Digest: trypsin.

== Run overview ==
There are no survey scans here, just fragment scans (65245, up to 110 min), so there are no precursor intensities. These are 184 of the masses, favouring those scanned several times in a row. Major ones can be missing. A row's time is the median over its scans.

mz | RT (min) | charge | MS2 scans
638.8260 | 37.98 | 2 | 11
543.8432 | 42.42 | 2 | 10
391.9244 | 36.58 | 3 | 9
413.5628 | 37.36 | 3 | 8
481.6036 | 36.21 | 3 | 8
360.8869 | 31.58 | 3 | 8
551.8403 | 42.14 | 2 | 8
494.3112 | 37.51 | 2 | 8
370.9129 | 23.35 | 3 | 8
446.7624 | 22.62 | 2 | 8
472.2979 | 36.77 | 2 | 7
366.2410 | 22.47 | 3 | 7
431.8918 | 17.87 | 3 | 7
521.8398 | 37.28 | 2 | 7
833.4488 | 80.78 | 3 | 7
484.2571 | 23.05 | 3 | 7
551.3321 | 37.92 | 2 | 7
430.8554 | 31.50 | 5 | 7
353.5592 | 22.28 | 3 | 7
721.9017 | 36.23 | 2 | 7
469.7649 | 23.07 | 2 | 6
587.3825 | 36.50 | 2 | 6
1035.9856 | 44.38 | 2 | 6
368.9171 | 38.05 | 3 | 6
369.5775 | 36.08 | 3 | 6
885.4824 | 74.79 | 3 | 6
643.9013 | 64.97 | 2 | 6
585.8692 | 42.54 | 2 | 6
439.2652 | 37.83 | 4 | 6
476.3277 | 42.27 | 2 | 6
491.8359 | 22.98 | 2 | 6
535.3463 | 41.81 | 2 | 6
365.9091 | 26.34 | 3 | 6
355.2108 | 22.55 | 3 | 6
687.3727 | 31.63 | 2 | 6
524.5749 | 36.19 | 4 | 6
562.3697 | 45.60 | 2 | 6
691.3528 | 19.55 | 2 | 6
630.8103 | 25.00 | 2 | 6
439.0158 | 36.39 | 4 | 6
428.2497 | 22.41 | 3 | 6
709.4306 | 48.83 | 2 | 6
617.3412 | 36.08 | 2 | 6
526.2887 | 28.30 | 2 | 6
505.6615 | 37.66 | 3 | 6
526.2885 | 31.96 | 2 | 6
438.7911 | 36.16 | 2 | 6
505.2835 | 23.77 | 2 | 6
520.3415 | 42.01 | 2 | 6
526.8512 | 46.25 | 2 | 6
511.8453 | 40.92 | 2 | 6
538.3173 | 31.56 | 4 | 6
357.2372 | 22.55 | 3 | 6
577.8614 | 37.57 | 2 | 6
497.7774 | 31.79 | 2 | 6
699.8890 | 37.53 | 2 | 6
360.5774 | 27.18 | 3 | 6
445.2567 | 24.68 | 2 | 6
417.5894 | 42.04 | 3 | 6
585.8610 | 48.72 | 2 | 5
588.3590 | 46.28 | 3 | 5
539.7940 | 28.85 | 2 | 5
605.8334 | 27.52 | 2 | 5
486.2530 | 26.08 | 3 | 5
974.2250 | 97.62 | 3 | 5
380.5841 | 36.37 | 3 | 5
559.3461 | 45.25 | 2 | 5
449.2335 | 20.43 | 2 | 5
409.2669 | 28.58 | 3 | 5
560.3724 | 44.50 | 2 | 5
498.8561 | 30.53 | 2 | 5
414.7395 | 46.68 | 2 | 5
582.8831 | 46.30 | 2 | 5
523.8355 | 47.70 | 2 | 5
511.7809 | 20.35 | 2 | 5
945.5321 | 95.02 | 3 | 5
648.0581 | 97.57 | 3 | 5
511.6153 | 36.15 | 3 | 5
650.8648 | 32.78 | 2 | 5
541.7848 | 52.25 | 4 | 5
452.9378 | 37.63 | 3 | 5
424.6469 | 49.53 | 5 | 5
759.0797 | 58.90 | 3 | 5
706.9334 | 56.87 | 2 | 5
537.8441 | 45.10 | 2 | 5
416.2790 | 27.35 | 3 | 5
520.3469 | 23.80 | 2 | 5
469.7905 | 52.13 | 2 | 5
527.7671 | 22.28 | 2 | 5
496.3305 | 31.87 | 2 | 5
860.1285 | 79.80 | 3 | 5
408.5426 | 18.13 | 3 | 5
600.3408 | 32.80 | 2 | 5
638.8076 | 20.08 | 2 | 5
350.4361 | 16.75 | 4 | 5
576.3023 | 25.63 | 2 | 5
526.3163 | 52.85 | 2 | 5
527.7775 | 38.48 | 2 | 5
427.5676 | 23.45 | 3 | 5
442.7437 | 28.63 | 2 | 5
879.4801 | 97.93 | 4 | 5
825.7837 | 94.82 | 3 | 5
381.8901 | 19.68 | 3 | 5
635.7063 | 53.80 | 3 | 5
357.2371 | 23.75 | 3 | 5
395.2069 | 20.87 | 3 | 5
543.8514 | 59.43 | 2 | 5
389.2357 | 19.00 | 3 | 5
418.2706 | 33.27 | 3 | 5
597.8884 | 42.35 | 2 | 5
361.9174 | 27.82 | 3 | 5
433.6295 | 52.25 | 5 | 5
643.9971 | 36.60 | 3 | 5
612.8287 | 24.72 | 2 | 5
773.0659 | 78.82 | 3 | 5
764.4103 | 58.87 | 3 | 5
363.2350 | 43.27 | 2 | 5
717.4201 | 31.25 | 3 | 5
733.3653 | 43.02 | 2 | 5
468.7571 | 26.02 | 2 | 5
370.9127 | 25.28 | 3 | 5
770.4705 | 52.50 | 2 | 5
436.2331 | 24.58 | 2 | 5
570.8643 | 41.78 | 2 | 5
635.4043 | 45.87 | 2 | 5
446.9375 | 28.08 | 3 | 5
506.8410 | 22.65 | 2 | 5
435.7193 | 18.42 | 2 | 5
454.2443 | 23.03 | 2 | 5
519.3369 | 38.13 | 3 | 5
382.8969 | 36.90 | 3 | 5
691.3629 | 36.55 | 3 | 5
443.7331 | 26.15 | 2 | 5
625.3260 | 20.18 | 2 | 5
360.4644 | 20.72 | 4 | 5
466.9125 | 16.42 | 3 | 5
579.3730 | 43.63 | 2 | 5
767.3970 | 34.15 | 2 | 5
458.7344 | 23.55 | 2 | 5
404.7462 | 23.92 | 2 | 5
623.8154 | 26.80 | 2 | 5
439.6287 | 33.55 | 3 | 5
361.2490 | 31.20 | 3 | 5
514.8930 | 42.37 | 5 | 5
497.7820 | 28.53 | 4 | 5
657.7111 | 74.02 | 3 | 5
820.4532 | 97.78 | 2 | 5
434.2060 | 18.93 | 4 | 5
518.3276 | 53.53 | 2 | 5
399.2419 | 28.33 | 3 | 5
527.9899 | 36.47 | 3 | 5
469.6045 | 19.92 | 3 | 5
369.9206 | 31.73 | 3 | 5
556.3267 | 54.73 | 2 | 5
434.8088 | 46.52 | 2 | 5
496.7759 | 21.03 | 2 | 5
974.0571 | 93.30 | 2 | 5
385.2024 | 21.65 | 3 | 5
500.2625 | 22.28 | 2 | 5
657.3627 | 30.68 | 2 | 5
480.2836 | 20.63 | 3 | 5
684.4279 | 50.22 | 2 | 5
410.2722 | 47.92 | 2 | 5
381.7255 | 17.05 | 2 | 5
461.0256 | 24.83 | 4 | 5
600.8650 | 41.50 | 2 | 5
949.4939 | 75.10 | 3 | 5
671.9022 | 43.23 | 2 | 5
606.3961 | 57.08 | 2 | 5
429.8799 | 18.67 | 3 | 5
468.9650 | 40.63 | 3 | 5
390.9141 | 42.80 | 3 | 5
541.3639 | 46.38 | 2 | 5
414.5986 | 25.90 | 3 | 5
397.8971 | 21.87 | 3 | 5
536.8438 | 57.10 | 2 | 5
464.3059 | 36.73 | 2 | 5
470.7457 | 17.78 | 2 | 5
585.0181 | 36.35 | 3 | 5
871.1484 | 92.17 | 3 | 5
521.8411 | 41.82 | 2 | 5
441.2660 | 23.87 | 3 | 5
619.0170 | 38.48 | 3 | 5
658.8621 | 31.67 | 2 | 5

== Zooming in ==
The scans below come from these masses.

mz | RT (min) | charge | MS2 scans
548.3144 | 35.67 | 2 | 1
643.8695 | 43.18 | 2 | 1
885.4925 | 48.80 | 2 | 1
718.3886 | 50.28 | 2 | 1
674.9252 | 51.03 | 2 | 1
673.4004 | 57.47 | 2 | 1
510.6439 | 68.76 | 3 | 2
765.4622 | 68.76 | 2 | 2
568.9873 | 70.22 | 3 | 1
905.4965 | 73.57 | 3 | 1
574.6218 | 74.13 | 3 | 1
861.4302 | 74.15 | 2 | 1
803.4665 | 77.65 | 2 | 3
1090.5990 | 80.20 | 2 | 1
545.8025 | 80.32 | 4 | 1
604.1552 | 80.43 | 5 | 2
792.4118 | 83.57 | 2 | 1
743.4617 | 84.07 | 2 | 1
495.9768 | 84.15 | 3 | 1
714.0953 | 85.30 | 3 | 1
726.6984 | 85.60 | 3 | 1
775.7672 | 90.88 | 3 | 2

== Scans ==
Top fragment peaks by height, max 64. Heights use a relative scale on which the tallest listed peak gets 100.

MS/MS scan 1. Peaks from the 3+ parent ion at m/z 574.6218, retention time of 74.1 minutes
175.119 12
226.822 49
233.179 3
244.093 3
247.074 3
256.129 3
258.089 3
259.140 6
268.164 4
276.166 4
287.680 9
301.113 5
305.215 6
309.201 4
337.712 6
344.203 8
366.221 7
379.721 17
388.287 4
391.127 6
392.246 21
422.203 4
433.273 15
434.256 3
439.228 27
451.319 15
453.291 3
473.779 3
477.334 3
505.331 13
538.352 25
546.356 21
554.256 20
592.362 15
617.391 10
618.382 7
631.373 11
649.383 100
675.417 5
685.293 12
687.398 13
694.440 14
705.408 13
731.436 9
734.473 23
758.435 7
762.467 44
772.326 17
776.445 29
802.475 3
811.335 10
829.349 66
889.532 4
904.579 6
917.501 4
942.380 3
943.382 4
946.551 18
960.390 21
Best hit: (tmtpro)-SISGLMGSMDYTR (0.99)
Peak assignments: 175.119 y1 | 247.074 internal-MD | 259.140 y2-NH3 | 276.166 y2 | 305.215 tag ion | 391.127 internal-GSMD | 392.246 b1 | 422.203 y3-NH3 | 439.228 y3 | 477.334 a2 | 505.331 b2 | 554.256 y4 | 592.362 b3 | 631.373 b4-H2O | 649.383 b4 | 685.293 y5 | 734.473 a5 | 762.467 b5 | 772.326 y6 | 811.335 y7-H2O | 829.349 y7 | 942.380 y8-H2O | 960.390 y8
Further peaks fit a co-eluting peptide: (tmtpro)-AGIAGGADSSSVLPIGVSK(tmtpro)/4 at m/z 574.34, with 433.273 b2 | 451.319 y1 | 538.352 y2 | 546.356 b3 | 617.391 b4 | 694.440 y4 | 731.436 b6 | 802.475 b7 | 904.579 y6 | 917.501 b8

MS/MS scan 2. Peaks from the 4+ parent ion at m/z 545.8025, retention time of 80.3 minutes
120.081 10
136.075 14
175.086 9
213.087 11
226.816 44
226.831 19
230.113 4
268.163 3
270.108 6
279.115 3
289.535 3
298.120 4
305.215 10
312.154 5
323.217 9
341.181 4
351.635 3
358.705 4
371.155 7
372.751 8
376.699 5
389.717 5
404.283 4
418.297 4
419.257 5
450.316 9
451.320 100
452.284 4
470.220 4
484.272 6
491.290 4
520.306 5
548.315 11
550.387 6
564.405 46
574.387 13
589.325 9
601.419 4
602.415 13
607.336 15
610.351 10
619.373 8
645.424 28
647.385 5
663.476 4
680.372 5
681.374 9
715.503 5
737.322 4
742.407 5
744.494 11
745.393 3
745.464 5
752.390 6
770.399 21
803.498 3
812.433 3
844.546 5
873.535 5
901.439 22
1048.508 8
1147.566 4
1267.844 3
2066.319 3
Best hit: (tmtpro)-NTSYMFVTGPDVIK(tmtpro) (0.99)
Peak assignments: 120.081 Imm-F | 136.075 Imm-Y | 213.087 internal-PD | 270.108 internal-GPD | 279.115 internal-MF | 305.215 tag ion | 312.154 internal-PDV | 371.155 internal-TGPD | 419.257 b1 | 451.320 y1 | 520.306 b2 | 564.405 y2 | 589.325 b3-H2O | 607.336 b3 | 663.476 y3 | 742.407 a4 | 752.390 b4-H2O | 770.399 b4 | 901.439 b5 | 1048.508 b6 | 1147.566 b7
Further peaks fit a co-eluting peptide: (tmtpro)-VVAAVEAQLK(tmtpro)/3 at m/z 546.01, with 574.387 b3 | 645.424 b4 | 744.494 b5 | 873.535 b6

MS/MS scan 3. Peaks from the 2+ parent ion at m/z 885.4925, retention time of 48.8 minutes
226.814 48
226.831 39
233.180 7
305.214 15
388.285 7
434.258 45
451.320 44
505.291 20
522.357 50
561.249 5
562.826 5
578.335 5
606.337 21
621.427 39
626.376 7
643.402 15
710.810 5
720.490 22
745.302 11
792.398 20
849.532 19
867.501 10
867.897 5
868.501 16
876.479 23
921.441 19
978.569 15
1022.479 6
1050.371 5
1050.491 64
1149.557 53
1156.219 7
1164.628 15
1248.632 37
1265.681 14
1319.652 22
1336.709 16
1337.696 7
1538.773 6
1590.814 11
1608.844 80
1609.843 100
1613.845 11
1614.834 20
Best hit: (tmtpro)-EATGEEEVVAK(tmtpro) (0.99)
Peak assignments: 305.214 tag ion | 434.258 b1 | 451.320 y1 | 505.291 b2 | 522.357 y2 | 578.335 a3 | 606.337 b3 | 621.427 y3 | 720.490 y4 | 792.398 b5 | 849.532 y5 | 876.479 prec-H2O(2+) | 921.441 b6 | 978.569 y6 | 1050.491 b7 | 1149.557 b8 | 1164.628 y8 | 1248.632 b9 | 1265.681 y9 | 1319.652 b10 | 1336.709 y10

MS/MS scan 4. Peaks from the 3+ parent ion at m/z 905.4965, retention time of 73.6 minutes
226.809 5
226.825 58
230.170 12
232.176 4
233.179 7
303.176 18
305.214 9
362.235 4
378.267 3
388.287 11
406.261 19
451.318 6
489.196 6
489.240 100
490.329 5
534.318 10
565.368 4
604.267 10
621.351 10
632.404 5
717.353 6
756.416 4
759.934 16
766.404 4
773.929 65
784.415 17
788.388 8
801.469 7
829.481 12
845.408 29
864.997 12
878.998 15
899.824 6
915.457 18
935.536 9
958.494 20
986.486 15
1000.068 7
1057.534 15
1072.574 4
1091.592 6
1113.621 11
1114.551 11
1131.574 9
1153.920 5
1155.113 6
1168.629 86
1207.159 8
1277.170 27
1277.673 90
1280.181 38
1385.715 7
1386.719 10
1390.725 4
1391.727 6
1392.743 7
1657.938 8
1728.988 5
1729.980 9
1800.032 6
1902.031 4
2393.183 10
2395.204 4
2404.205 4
Best hit: (tmtpro)-TQSYMAAGK(tmtpro)PIIGAIDGEGAR (0.99)
Peak assignments: 303.176 y3 | 305.214 tag ion | 378.267 a1 | 406.261 b1 | 489.240 y5 | 490.329 internal-GK(tmtpro) | 534.318 b2 | 565.368 internal-PIIGAI | 604.267 y6 | 621.351 b3 | 632.404 internal-AAGK(tmtpro) | 717.353 y7 | 756.416 a4 | 766.404 b4-H2O | 773.929 b9(2+) | 784.415 b4 | 788.388 y8 | 829.481 y14(2+) | 845.408 y9 | 864.997 y15(2+) | 878.998 b11(2+) | 899.824 prec-NH3(3+) | 915.457 b5 | 935.536 b12(2+) | 958.494 y10 | 986.486 b6 | 1057.534 b7 | 1113.621 b16(2+) | 1114.551 b8 | 1155.113 y20(2+) | 1168.629 y12 | 1657.938 y14 | 1728.988 y15 | 1729.980 y15 isotope | 1800.032 y16

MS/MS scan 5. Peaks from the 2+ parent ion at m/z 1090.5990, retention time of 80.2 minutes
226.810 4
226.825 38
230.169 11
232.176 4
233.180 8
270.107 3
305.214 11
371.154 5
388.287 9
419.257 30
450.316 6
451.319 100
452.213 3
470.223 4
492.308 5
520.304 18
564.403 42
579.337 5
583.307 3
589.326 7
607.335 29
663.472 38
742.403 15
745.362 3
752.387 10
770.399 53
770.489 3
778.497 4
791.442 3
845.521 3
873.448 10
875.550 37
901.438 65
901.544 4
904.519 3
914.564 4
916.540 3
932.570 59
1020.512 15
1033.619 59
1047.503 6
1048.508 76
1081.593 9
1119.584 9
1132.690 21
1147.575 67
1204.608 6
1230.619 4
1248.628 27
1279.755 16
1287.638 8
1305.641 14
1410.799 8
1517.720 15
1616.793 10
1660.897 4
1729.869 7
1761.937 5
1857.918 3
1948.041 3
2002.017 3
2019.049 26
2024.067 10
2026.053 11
The same neutral mass as scan 2, at another charge and at about the same time. Recurring here: scan 2's b3, b4, b5, b6, b7, y1, y2 and y3.
Best hit: (tmtpro)-NTSYMFVTGPDVIK(tmtpro) (0.99)
Peak assignments: 270.107 internal-GPD | 305.214 tag ion | 371.154 internal-TGPD | 419.257 b1 | 451.319 y1 | 492.308 a2 | 520.304 b2 | 564.403 y2 | 579.337 a3 | 589.326 b3-H2O | 607.335 b3 | 663.472 y3 | 742.403 a4 | 752.387 b4-H2O | 770.399 b4 | 778.497 y4 | 873.448 a5 | 875.550 y5 | 901.438 b5 | 914.564 y6-H2O | 932.570 y6 | 1020.512 a6 | 1033.619 y7 | 1048.508 b6 | 1081.593 prec-H2O(2+) | 1119.584 a7 | 1132.690 y8 | 1147.575 b7 | 1230.619 b8-H2O | 1248.628 b8 | 1279.755 y9 | 1287.638 b9-H2O | 1305.641 b9 | 1410.799 y10 | 1517.720 b11 | 1616.793 b12 | 1660.897 y12 | 1729.869 b13 | 1761.937 y13

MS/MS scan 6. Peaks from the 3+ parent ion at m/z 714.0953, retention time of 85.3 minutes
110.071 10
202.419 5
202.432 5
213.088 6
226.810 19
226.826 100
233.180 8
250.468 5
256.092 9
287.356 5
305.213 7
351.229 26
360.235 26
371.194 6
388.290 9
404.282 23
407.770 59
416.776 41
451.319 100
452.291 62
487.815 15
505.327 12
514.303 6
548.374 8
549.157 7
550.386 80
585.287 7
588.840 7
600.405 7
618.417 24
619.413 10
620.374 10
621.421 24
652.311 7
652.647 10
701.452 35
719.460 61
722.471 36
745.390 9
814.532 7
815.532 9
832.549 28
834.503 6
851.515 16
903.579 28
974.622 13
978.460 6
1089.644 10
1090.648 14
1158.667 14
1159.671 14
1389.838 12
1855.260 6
Best hit: (tmtpro)-VTITIAADSIETAVK(tmtpro) (0.99)
Peak assignments: 305.213 tag ion | 371.194 internal-IAAD | 404.282 b1 | 451.319 y1 | 505.327 b2 | 550.386 y2 | 600.405 b3-H2O | 618.417 b3 | 621.421 y3 | 701.452 b4-H2O | 719.460 b4 | 722.471 y4 | 814.532 b5-H2O | 832.549 b5 | 851.515 y5 | 903.579 b6 | 974.622 b7 | 1089.644 b8 | 1158.667 b9-H2O | 1159.671 b9-H2O isotope

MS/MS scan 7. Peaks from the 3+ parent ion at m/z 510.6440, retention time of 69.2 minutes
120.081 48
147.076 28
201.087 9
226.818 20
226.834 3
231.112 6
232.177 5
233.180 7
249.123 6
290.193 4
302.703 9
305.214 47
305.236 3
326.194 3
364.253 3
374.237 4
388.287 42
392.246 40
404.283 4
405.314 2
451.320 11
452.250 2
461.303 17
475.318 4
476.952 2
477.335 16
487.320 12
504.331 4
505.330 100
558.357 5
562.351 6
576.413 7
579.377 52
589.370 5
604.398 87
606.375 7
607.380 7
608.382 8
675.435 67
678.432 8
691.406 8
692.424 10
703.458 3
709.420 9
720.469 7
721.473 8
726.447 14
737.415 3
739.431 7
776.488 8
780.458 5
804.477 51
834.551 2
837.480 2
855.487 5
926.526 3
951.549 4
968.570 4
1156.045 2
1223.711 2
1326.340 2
Best hit: (tmtpro)-SIVAEFK(tmtpro)Q (0.99)
Peak assignments: 120.081 Imm-F | 147.076 y1 | 201.087 internal-AE | 290.193 y2(2+) | 305.214 tag ion | 364.253 a1 | 392.246 b1 | 477.335 a2 | 487.320 b2-H2O | 505.330 b2 | 562.351 y2-NH3 | 579.377 y2 | 604.398 b3 | 675.435 b4 | 692.424 b7(2+) | 709.420 y3-NH3 | 726.447 y3 | 780.458 internal-AEFK(tmtpro) | 804.477 b5 | 837.480 y4-H2O | 855.487 y4 | 926.526 y5 | 951.549 b6

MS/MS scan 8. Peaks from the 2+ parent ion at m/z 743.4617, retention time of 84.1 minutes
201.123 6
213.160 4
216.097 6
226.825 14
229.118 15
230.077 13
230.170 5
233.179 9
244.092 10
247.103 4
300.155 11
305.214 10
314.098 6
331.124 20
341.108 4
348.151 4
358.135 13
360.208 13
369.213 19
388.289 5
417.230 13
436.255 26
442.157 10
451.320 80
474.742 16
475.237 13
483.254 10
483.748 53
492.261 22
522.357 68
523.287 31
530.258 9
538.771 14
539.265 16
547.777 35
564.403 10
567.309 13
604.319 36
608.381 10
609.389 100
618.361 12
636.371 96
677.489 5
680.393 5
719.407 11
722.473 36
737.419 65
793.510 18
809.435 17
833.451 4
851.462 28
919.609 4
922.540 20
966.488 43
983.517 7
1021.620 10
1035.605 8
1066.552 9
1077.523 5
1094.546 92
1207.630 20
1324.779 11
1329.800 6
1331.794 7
Best hit: (tmtpro)-FDIEIIK(tmtpro) (0.90)
Peak assignments: 305.214 tag ion | 451.320 y1 | 564.403 y2 | 567.309 b2 | 677.489 y3 | 680.393 b3 | 809.435 b4 | 919.609 y5 | 1035.605 b6
Further peaks fit a co-eluting peptide: (tmtpro)-MSLTNDQIVEALSAK(tmtpro)/3 at m/z 743.42, with 522.357 y2 | 523.287 b2 | 609.389 y3 | 636.371 b3 | 722.473 y4 | 737.419 b4 | 793.510 y5 | 851.462 b5 | 966.488 b6 | 1021.620 y7 | 1094.546 b7 | 1207.630 b8

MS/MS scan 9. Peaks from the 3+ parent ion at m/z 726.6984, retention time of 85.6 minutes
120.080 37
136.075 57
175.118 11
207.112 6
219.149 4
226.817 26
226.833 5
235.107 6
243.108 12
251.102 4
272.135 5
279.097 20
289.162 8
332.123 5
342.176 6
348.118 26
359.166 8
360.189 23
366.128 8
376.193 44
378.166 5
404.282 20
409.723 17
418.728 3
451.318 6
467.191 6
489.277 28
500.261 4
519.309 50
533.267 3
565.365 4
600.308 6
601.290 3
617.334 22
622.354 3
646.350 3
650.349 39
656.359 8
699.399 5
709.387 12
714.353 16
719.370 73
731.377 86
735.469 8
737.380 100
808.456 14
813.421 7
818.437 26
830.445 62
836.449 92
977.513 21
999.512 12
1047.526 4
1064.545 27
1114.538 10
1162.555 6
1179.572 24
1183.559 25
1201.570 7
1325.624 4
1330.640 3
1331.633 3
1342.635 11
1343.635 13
Best hit: (tmtpro)-VDMSVYDSFVNQISNR (0.99)
Peak assignments: 120.080 Imm-F | 136.075 Imm-Y | 175.118 y1 | 207.112 internal-SF-CO | 235.107 internal-SF | 243.108 internal-NQ | 251.102 internal-YD-CO | 272.135 y2-NH3 | 279.097 internal-YD | 289.162 y2 | 342.176 internal-VNQ | 348.118 internal-YDS-H2O | 359.166 y3-NH3 | 366.128 internal-YDS | 376.193 y3 | 378.166 internal-VYD | 404.282 b1 | 489.277 y4 | 519.309 b2 | 600.308 y5-NH3 | 617.334 y5 | 622.354 a3 | 650.349 b3 | 709.387 a4 | 714.353 y6-NH3 | 719.370 b4-H2O | 731.377 y6 | 737.380 b4 | 808.456 a5 | 813.421 y7-NH3 | 818.437 b5-H2O | 830.445 y7 | 836.449 b5 | 977.513 y8 | 999.512 b6 | 1047.526 y9-NH3 | 1064.545 y9 | 1114.538 b7 | 1162.555 y10-NH3 | 1179.572 y10 | 1183.559 b8-H2O | 1201.570 b8 | 1342.635 y11 | 1343.635 y11 isotope

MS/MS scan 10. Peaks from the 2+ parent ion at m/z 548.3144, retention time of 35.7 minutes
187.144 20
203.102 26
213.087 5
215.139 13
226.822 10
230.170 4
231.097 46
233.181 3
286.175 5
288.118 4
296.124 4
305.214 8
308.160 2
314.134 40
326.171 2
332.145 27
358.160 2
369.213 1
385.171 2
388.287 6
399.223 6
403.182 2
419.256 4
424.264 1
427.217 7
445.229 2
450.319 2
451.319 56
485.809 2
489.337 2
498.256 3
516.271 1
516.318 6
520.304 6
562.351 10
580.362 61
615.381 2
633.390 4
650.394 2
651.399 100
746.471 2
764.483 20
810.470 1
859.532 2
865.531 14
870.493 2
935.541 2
Best hit: TETLAEK(tmtpro) (0.99)
Peak assignments: 187.144 internal-TL-CO | 203.102 a2 | 213.087 b2-H2O | 215.139 internal-TL | 231.097 b2 | 286.175 internal-TLA | 305.214 tag ion | 314.134 b3-H2O | 332.145 b3 | 424.264 y5-H2O(2+) | 427.217 b4-H2O | 445.229 b4 | 451.319 y1 | 498.256 b5-H2O | 562.351 y2-H2O | 580.362 y2 | 633.390 y3-H2O | 651.399 y3 | 746.471 y4-H2O | 764.483 y4 | 865.531 y5

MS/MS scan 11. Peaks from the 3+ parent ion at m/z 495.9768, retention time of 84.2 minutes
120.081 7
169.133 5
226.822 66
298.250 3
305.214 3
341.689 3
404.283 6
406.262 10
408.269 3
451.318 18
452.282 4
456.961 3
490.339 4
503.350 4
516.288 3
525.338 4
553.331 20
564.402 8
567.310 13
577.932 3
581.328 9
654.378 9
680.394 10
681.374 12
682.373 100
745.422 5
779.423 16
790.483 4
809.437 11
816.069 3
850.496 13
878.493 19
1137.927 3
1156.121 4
Same neutral mass as scan 8, at another charge and at about the same time. The peaks in common include that scan's b2, b3, b4, y1 and y2.
Best hit: (tmtpro)-FDIEIIK(tmtpro) (0.95)
Peak assignments: 120.081 Imm-F | 305.214 tag ion | 451.318 y1 | 452.282 b1 | 564.402 y2 | 567.310 b2 | 680.394 b3 | 809.437 b4

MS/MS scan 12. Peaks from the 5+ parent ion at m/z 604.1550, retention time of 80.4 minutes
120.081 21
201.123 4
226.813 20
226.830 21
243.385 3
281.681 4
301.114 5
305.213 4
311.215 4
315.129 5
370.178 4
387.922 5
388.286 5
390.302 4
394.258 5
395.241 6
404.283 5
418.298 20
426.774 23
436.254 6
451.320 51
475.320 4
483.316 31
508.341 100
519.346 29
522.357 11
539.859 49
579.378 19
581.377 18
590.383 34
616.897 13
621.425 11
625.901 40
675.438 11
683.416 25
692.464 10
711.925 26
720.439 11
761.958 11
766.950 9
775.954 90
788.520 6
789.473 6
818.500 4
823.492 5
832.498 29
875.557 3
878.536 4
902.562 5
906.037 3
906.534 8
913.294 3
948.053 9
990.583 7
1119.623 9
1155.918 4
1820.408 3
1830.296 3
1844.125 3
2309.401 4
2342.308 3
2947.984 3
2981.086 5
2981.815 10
Best hit: (tmtpro)-K(tmtpro)DLLTAN(deam)GQIFTVQGEAIGK(tmtpro) (0.99)
Peak assignments: 120.081 Imm-F | 201.123 internal-TV | 301.114 internal-N(deam)GQ | 305.213 tag ion | 311.215 y3(2+) | 315.129 internal-QGE | 426.774 b2(2+) | 451.320 y1 | 483.316 b3(2+) | 508.341 y2 | 539.859 b4(2+) | 581.377 b5-H2O(2+) | 590.383 b5(2+) | 616.897 b6-H2O(2+) | 621.425 y3 | 625.901 b6(2+) | 675.438 y4-NH3 | 683.416 b7(2+) | 692.464 y4 | 711.925 b8(2+) | 766.950 b9-H2O(2+) | 775.954 b9(2+) | 823.492 b10-H2O(2+) | 832.498 b10(2+) | 906.037 b11(2+)

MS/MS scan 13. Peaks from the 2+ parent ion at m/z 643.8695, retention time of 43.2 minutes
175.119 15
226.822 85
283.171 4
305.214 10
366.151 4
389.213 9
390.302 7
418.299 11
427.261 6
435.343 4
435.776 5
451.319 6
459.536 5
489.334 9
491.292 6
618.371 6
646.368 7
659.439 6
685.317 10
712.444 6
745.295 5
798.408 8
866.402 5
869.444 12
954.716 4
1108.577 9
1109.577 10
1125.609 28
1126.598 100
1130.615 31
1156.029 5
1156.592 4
Best hit: (tmtpro)-IAIGHGQMR (0.99)
Peak assignments: 175.119 y1 | 305.214 tag ion | 390.302 a1 | 418.299 b1 | 427.261 b6(2+) | 489.334 b2 | 491.292 b7(2+) | 659.439 b4 | 685.317 y6 | 798.408 y7 | 869.444 y8

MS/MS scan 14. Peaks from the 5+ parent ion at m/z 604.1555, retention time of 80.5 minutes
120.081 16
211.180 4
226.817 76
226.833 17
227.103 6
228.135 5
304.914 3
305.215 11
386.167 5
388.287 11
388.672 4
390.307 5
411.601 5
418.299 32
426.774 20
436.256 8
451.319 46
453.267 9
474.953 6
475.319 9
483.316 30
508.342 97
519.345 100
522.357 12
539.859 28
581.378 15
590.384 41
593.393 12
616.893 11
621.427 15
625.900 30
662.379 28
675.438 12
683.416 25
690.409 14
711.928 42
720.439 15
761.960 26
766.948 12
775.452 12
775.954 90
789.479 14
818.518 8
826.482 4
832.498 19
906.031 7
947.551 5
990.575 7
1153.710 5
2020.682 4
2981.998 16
Same precursor as scan 12 and at about the same time. Recurring here: scan 12's b7(2+), b8(2+), b9(2+), b10(2+), b11(2+), y1, y2 and y3.
Best hit: (tmtpro)-K(tmtpro)DLLTAN(deam)GQIFTVQGEAIGK(tmtpro) (0.99)
Peak assignments: 120.081 Imm-F | 228.135 internal-VQ | 305.215 tag ion | 386.167 internal-QGEA | 426.774 b2(2+) | 451.319 y1 | 483.316 b3(2+) | 508.342 y2 | 539.859 b4(2+) | 581.378 b5-H2O(2+) | 590.384 b5(2+) | 616.893 b6-H2O(2+) | 621.427 y3 | 625.900 b6(2+) | 675.438 y4-NH3 | 683.416 b7(2+) | 711.928 b8(2+) | 766.948 b9-H2O(2+) | 775.954 b9(2+) | 832.498 b10(2+) | 906.031 b11(2+) | 947.551 b12-H2O(2+)

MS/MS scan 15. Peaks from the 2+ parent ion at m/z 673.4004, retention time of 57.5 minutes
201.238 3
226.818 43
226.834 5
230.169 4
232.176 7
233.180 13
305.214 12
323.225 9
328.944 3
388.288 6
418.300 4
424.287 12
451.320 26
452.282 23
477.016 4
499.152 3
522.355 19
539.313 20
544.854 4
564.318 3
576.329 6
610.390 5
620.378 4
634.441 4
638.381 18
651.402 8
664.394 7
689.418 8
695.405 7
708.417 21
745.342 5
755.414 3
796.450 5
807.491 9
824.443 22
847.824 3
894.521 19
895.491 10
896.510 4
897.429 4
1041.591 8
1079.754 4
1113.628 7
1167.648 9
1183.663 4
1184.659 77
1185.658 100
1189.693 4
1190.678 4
Best hit: (tmtpro)-FSVGEAK(tmtpro) (0.99)
Peak assignments: 305.214 tag ion | 424.287 a1 | 451.320 y1 | 452.282 b1 | 522.355 y2 | 539.313 b2 | 610.390 a3 | 620.378 b3-H2O | 638.381 b3 | 651.402 y3 | 664.394 prec-H2O(2+) | 695.405 b4 | 708.417 y4 | 796.450 a5 | 807.491 y5 | 824.443 b5 | 894.521 y6 | 895.491 b6

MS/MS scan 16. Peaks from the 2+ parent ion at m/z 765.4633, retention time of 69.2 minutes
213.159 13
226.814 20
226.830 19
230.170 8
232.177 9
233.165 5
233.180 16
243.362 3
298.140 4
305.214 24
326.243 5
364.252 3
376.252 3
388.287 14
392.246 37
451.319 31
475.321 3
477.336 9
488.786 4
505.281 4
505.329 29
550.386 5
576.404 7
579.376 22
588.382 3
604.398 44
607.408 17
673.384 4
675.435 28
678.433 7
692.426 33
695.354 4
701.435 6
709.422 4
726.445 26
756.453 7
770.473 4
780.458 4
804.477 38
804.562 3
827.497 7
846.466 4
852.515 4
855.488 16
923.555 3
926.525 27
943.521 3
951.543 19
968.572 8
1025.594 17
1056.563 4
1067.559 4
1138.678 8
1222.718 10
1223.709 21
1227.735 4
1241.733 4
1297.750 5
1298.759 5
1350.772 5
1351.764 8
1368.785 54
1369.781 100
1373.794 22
Same neutral mass as scan 7, in a different charge state and at about the same time. The peaks in common include scan 7's b4, b5, b6, b7(2+), y2, y3, y4 and y5.
Best hit: (tmtpro)-SIVAEFK(tmtpro)Q (0.99)
Peak assignments: 213.159 internal-IV | 305.214 tag ion | 364.252 a1 | 392.246 b1 | 477.336 a2 | 505.329 b2 | 576.404 a3 | 579.376 y2 | 604.398 b3 | 675.435 b4 | 692.426 b7(2+) | 709.422 y3-NH3 | 726.445 y3 | 756.453 prec-H2O(2+) | 780.458 internal-AEFK(tmtpro) | 804.477 b5 | 855.488 y4 | 923.555 a6 | 926.525 y5 | 951.543 b6 | 1025.594 y6 | 1138.678 y7

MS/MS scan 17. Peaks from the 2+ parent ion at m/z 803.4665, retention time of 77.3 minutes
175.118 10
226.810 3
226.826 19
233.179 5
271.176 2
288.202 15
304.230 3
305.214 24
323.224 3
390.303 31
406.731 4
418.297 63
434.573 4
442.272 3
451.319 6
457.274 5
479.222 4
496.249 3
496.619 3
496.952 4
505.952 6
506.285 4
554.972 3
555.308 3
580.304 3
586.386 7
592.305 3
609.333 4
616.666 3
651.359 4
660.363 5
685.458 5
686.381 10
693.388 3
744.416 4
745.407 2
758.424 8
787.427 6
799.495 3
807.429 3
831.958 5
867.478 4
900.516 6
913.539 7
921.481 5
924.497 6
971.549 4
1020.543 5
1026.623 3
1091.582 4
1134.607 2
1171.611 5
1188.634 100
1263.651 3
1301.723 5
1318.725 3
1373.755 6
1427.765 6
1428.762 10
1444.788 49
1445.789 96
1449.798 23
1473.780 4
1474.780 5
Best hit: (tmtpro)-LPAVNNIYELR (0.99)
Peak assignments: 175.118 y1 | 271.176 y2-NH3 | 288.202 y2 | 305.214 tag ion | 390.303 a1 | 418.297 b1 | 496.249 internal-PAVNN | 580.304 y4 | 586.386 b3 | 609.333 internal-PAVNNI | 685.458 b4 | 693.388 y5 | 799.495 b5 | 807.429 y6 | 913.539 b6 | 921.481 y7 | 1020.543 y8 | 1026.623 b7 | 1091.582 y9 | 1171.611 y10-NH3 | 1188.634 y10 | 1318.725 b9

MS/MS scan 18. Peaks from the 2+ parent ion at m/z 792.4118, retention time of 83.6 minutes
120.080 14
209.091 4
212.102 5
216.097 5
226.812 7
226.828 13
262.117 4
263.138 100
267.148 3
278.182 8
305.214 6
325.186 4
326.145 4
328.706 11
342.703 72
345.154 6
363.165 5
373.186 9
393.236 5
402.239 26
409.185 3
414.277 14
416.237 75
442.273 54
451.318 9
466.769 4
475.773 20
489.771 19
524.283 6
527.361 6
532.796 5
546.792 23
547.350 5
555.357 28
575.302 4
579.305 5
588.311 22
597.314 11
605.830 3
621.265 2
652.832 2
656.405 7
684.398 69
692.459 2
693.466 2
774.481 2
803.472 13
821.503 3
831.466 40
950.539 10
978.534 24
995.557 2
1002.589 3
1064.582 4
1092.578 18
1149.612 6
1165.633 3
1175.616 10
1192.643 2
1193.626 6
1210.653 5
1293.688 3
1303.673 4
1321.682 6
Best hit: (tmtpro)-HLEFFNTQPF (0.99)
Peak assignments: 120.080 Imm-F | 216.097 internal-NT | 262.117 internal-FN | 263.138 y2 | 305.214 tag ion | 345.154 internal-FNT-H2O | 363.165 internal-FNT | 373.186 y3-H2O | 409.185 internal-FFN | 414.277 a1 | 442.273 b1 | 489.771 b5(2+) | 527.361 a2 | 546.792 b6(2+) | 555.357 b2 | 588.311 b7-H2O(2+) | 597.314 b7(2+) | 652.832 b8-NH3(2+) | 656.405 a3 | 684.398 b3 | 803.472 a4 | 831.466 b4 | 950.539 a5 | 978.534 b5 | 1064.582 a6 | 1092.578 b6 | 1165.633 a7 | 1175.616 b7-H2O | 1193.626 b7 | 1293.688 a8 | 1303.673 b8-H2O | 1321.682 b8

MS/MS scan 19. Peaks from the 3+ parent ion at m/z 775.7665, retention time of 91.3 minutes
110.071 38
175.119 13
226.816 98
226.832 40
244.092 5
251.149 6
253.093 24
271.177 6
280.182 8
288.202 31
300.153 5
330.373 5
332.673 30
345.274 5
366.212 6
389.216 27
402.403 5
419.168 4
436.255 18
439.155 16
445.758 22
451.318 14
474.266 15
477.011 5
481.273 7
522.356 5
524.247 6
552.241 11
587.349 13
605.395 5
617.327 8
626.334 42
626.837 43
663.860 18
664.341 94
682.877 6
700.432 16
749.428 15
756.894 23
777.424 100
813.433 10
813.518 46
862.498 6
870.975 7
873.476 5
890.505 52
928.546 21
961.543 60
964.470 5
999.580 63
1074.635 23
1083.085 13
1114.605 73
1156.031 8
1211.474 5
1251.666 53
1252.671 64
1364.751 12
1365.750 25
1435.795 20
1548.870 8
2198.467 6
Best hit: (tmtpro)-MGNGLLAIHDADILLGELR (0.99)
Peak assignments: 110.071 Imm-H | 175.119 y1 | 251.149 internal-IH | 253.093 internal-HD | 271.177 y2-NH3 | 288.202 y2 | 300.153 internal-ADI | 436.255 b1 | 439.155 internal-HDAD | 474.266 y4 | 587.349 y5 | 617.327 y11-H2O(2+) | 626.334 y11(2+) | 626.837 y11(2+) isotope | 663.860 b10(2+) | 664.341 b4 | 682.877 y12(2+) | 700.432 y6 | 749.428 a5 | 756.894 b12(2+) | 777.424 b5 | 813.433 b13(2+) | 813.518 y7 | 873.476 b6-NH3 | 890.505 b6 | 928.546 y8 | 961.543 b7 | 999.580 y9 | 1074.635 b8 | 1114.605 y10 | 1251.666 y11 | 1252.671 y11 isotope | 1364.751 y12 | 1435.795 y13 | 1548.870 y14

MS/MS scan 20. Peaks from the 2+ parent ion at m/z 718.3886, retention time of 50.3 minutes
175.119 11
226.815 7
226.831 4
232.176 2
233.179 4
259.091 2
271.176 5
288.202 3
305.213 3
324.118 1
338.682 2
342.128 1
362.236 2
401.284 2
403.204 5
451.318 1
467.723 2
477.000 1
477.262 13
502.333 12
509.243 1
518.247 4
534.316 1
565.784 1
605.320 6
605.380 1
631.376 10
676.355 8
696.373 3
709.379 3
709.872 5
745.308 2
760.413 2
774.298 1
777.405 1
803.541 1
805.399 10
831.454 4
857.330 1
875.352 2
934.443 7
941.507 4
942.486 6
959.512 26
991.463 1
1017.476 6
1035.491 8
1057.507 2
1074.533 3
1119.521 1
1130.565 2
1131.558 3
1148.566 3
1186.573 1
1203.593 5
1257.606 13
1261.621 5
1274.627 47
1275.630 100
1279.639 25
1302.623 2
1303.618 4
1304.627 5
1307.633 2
Best hit: (tmtpro)-GDQAEETILR (0.99)
Peak assignments: 175.119 y1 | 271.176 y2-NH3 | 288.202 y2 | 305.213 tag ion | 362.236 b1 | 401.284 y3 | 477.262 b2 | 502.333 y4 | 605.320 b3 | 631.376 y5 | 676.355 b4 | 709.379 prec-H2O(2+) | 709.872 prec-NH3(2+) | 760.413 y6 | 777.405 a5 | 805.399 b5 | 831.454 y7 | 934.443 b6 | 941.507 y8-H2O | 942.486 y8-NH3 | 959.512 y8 | 1017.476 b7-H2O | 1035.491 b7 | 1057.507 y9-NH3 | 1074.533 y9 | 1130.565 b8-H2O | 1131.558 b8-H2O isotope | 1148.566 b8

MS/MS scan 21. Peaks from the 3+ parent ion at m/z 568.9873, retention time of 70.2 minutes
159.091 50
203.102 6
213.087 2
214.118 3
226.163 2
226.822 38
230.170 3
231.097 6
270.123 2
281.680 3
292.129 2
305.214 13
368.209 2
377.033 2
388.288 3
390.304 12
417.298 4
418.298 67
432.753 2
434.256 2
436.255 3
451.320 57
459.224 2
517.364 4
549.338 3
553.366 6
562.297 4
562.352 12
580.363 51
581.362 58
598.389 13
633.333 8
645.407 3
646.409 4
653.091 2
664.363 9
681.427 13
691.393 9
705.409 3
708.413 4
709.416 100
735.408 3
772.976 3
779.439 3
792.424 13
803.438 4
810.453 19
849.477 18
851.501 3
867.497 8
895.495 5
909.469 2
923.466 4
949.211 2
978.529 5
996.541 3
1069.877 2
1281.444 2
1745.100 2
Best hit: (tmtpro)-LYQWTEEK(tmtpro) (0.99)
Peak assignments: 159.091 Imm-W | 203.102 internal-TE-CO | 213.087 internal-TE-H2O | 226.163 y1(2+) | 231.097 internal-TE | 281.680 y2-H2O(2+) | 292.129 internal-YQ | 305.214 tag ion | 390.304 a1 | 418.298 b1 | 451.320 y1 | 553.366 a2 | 562.352 y2-H2O | 580.363 y2 | 581.362 b2 | 681.427 a3 | 691.393 y3-H2O | 709.416 b3 | 810.453 y4 | 895.495 b4 | 978.529 b5-H2O | 996.541 b5

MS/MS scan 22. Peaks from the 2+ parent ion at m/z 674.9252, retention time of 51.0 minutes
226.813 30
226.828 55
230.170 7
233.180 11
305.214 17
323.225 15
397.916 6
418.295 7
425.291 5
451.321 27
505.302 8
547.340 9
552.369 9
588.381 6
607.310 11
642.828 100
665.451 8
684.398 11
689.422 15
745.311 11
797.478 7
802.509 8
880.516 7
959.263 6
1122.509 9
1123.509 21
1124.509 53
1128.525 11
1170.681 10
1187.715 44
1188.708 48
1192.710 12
Best hit: (tmtpro)-LNPAPTK(tmtpro) (0.30)
Peak assignments: 305.214 tag ion | 418.295 b1 | 451.321 y1 | 552.369 y2 | 797.478 b5 | 880.516 b6-H2O

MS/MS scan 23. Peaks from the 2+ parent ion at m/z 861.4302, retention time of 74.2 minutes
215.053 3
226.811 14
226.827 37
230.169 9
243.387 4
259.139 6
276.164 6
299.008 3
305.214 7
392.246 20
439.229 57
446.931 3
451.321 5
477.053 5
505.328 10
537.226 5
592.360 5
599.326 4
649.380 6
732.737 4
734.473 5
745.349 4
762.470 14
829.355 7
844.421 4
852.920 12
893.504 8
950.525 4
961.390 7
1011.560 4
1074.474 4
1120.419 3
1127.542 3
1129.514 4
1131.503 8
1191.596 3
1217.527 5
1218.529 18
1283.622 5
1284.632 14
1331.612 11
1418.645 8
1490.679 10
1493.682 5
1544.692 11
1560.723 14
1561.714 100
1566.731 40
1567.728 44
The same neutral mass as scan 1, at another charge and at about the same time. Shared peaks include that scan's b1, b2, b3, b4, b5, y2, y3 and y7.
Best hit: (tmtpro)-SISGLMGSMDYTR (0.99)
Peak assignments: 259.139 y2-NH3 | 276.164 y2 | 305.214 tag ion | 392.246 b1 | 439.229 y3 | 505.328 b2 | 537.226 y4-NH3 | 592.360 b3 | 649.380 b4 | 734.473 a5 | 762.470 b5 | 829.355 y7 | 852.920 prec-NH3(2+) | 893.504 b6 | 950.525 b7 | 1217.527 y11 | 1283.622 b10

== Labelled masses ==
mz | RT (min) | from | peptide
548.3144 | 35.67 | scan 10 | TETLAEK(tmtpro)
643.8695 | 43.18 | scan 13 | (tmtpro)-IAIGHGQMR
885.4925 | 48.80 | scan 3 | (tmtpro)-EATGEEEVVAK(tmtpro)
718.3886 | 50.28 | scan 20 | (tmtpro)-GDQAEETILR
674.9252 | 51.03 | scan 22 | (tmtpro)-LNPAPTK(tmtpro) (only a guess)
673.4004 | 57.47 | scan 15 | (tmtpro)-FSVGEAK(tmtpro)
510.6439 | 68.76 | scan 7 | (tmtpro)-SIVAEFK(tmtpro)Q
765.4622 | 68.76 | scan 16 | (tmtpro)-SIVAEFK(tmtpro)Q
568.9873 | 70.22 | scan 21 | (tmtpro)-LYQWTEEK(tmtpro)
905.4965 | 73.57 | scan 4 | (tmtpro)-TQSYMAAGK(tmtpro)PIIGAIDGEGAR
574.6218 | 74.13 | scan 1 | (tmtpro)-SISGLMGSMDYTR
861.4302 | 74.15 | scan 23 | (tmtpro)-SISGLMGSMDYTR
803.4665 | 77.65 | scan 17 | (tmtpro)-LPAVNNIYELR
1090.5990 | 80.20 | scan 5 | (tmtpro)-NTSYMFVTGPDVIK(tmtpro)
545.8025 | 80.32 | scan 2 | (tmtpro)-NTSYMFVTGPDVIK(tmtpro)
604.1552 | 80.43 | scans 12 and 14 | (tmtpro)-K(tmtpro)DLLTAN(deam)GQIFTVQGEAIGK(tmtpro)
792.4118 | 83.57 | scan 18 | (tmtpro)-HLEFFNTQPF
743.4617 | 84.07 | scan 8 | (tmtpro)-FDIEIIK(tmtpro)
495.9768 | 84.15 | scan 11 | (tmtpro)-FDIEIIK(tmtpro)
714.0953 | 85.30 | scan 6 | (tmtpro)-VTITIAADSIETAVK(tmtpro)
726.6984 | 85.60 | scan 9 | (tmtpro)-VDMSVYDSFVNQISNR
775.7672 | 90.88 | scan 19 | (tmtpro)-MGNGLLAIHDADILLGELR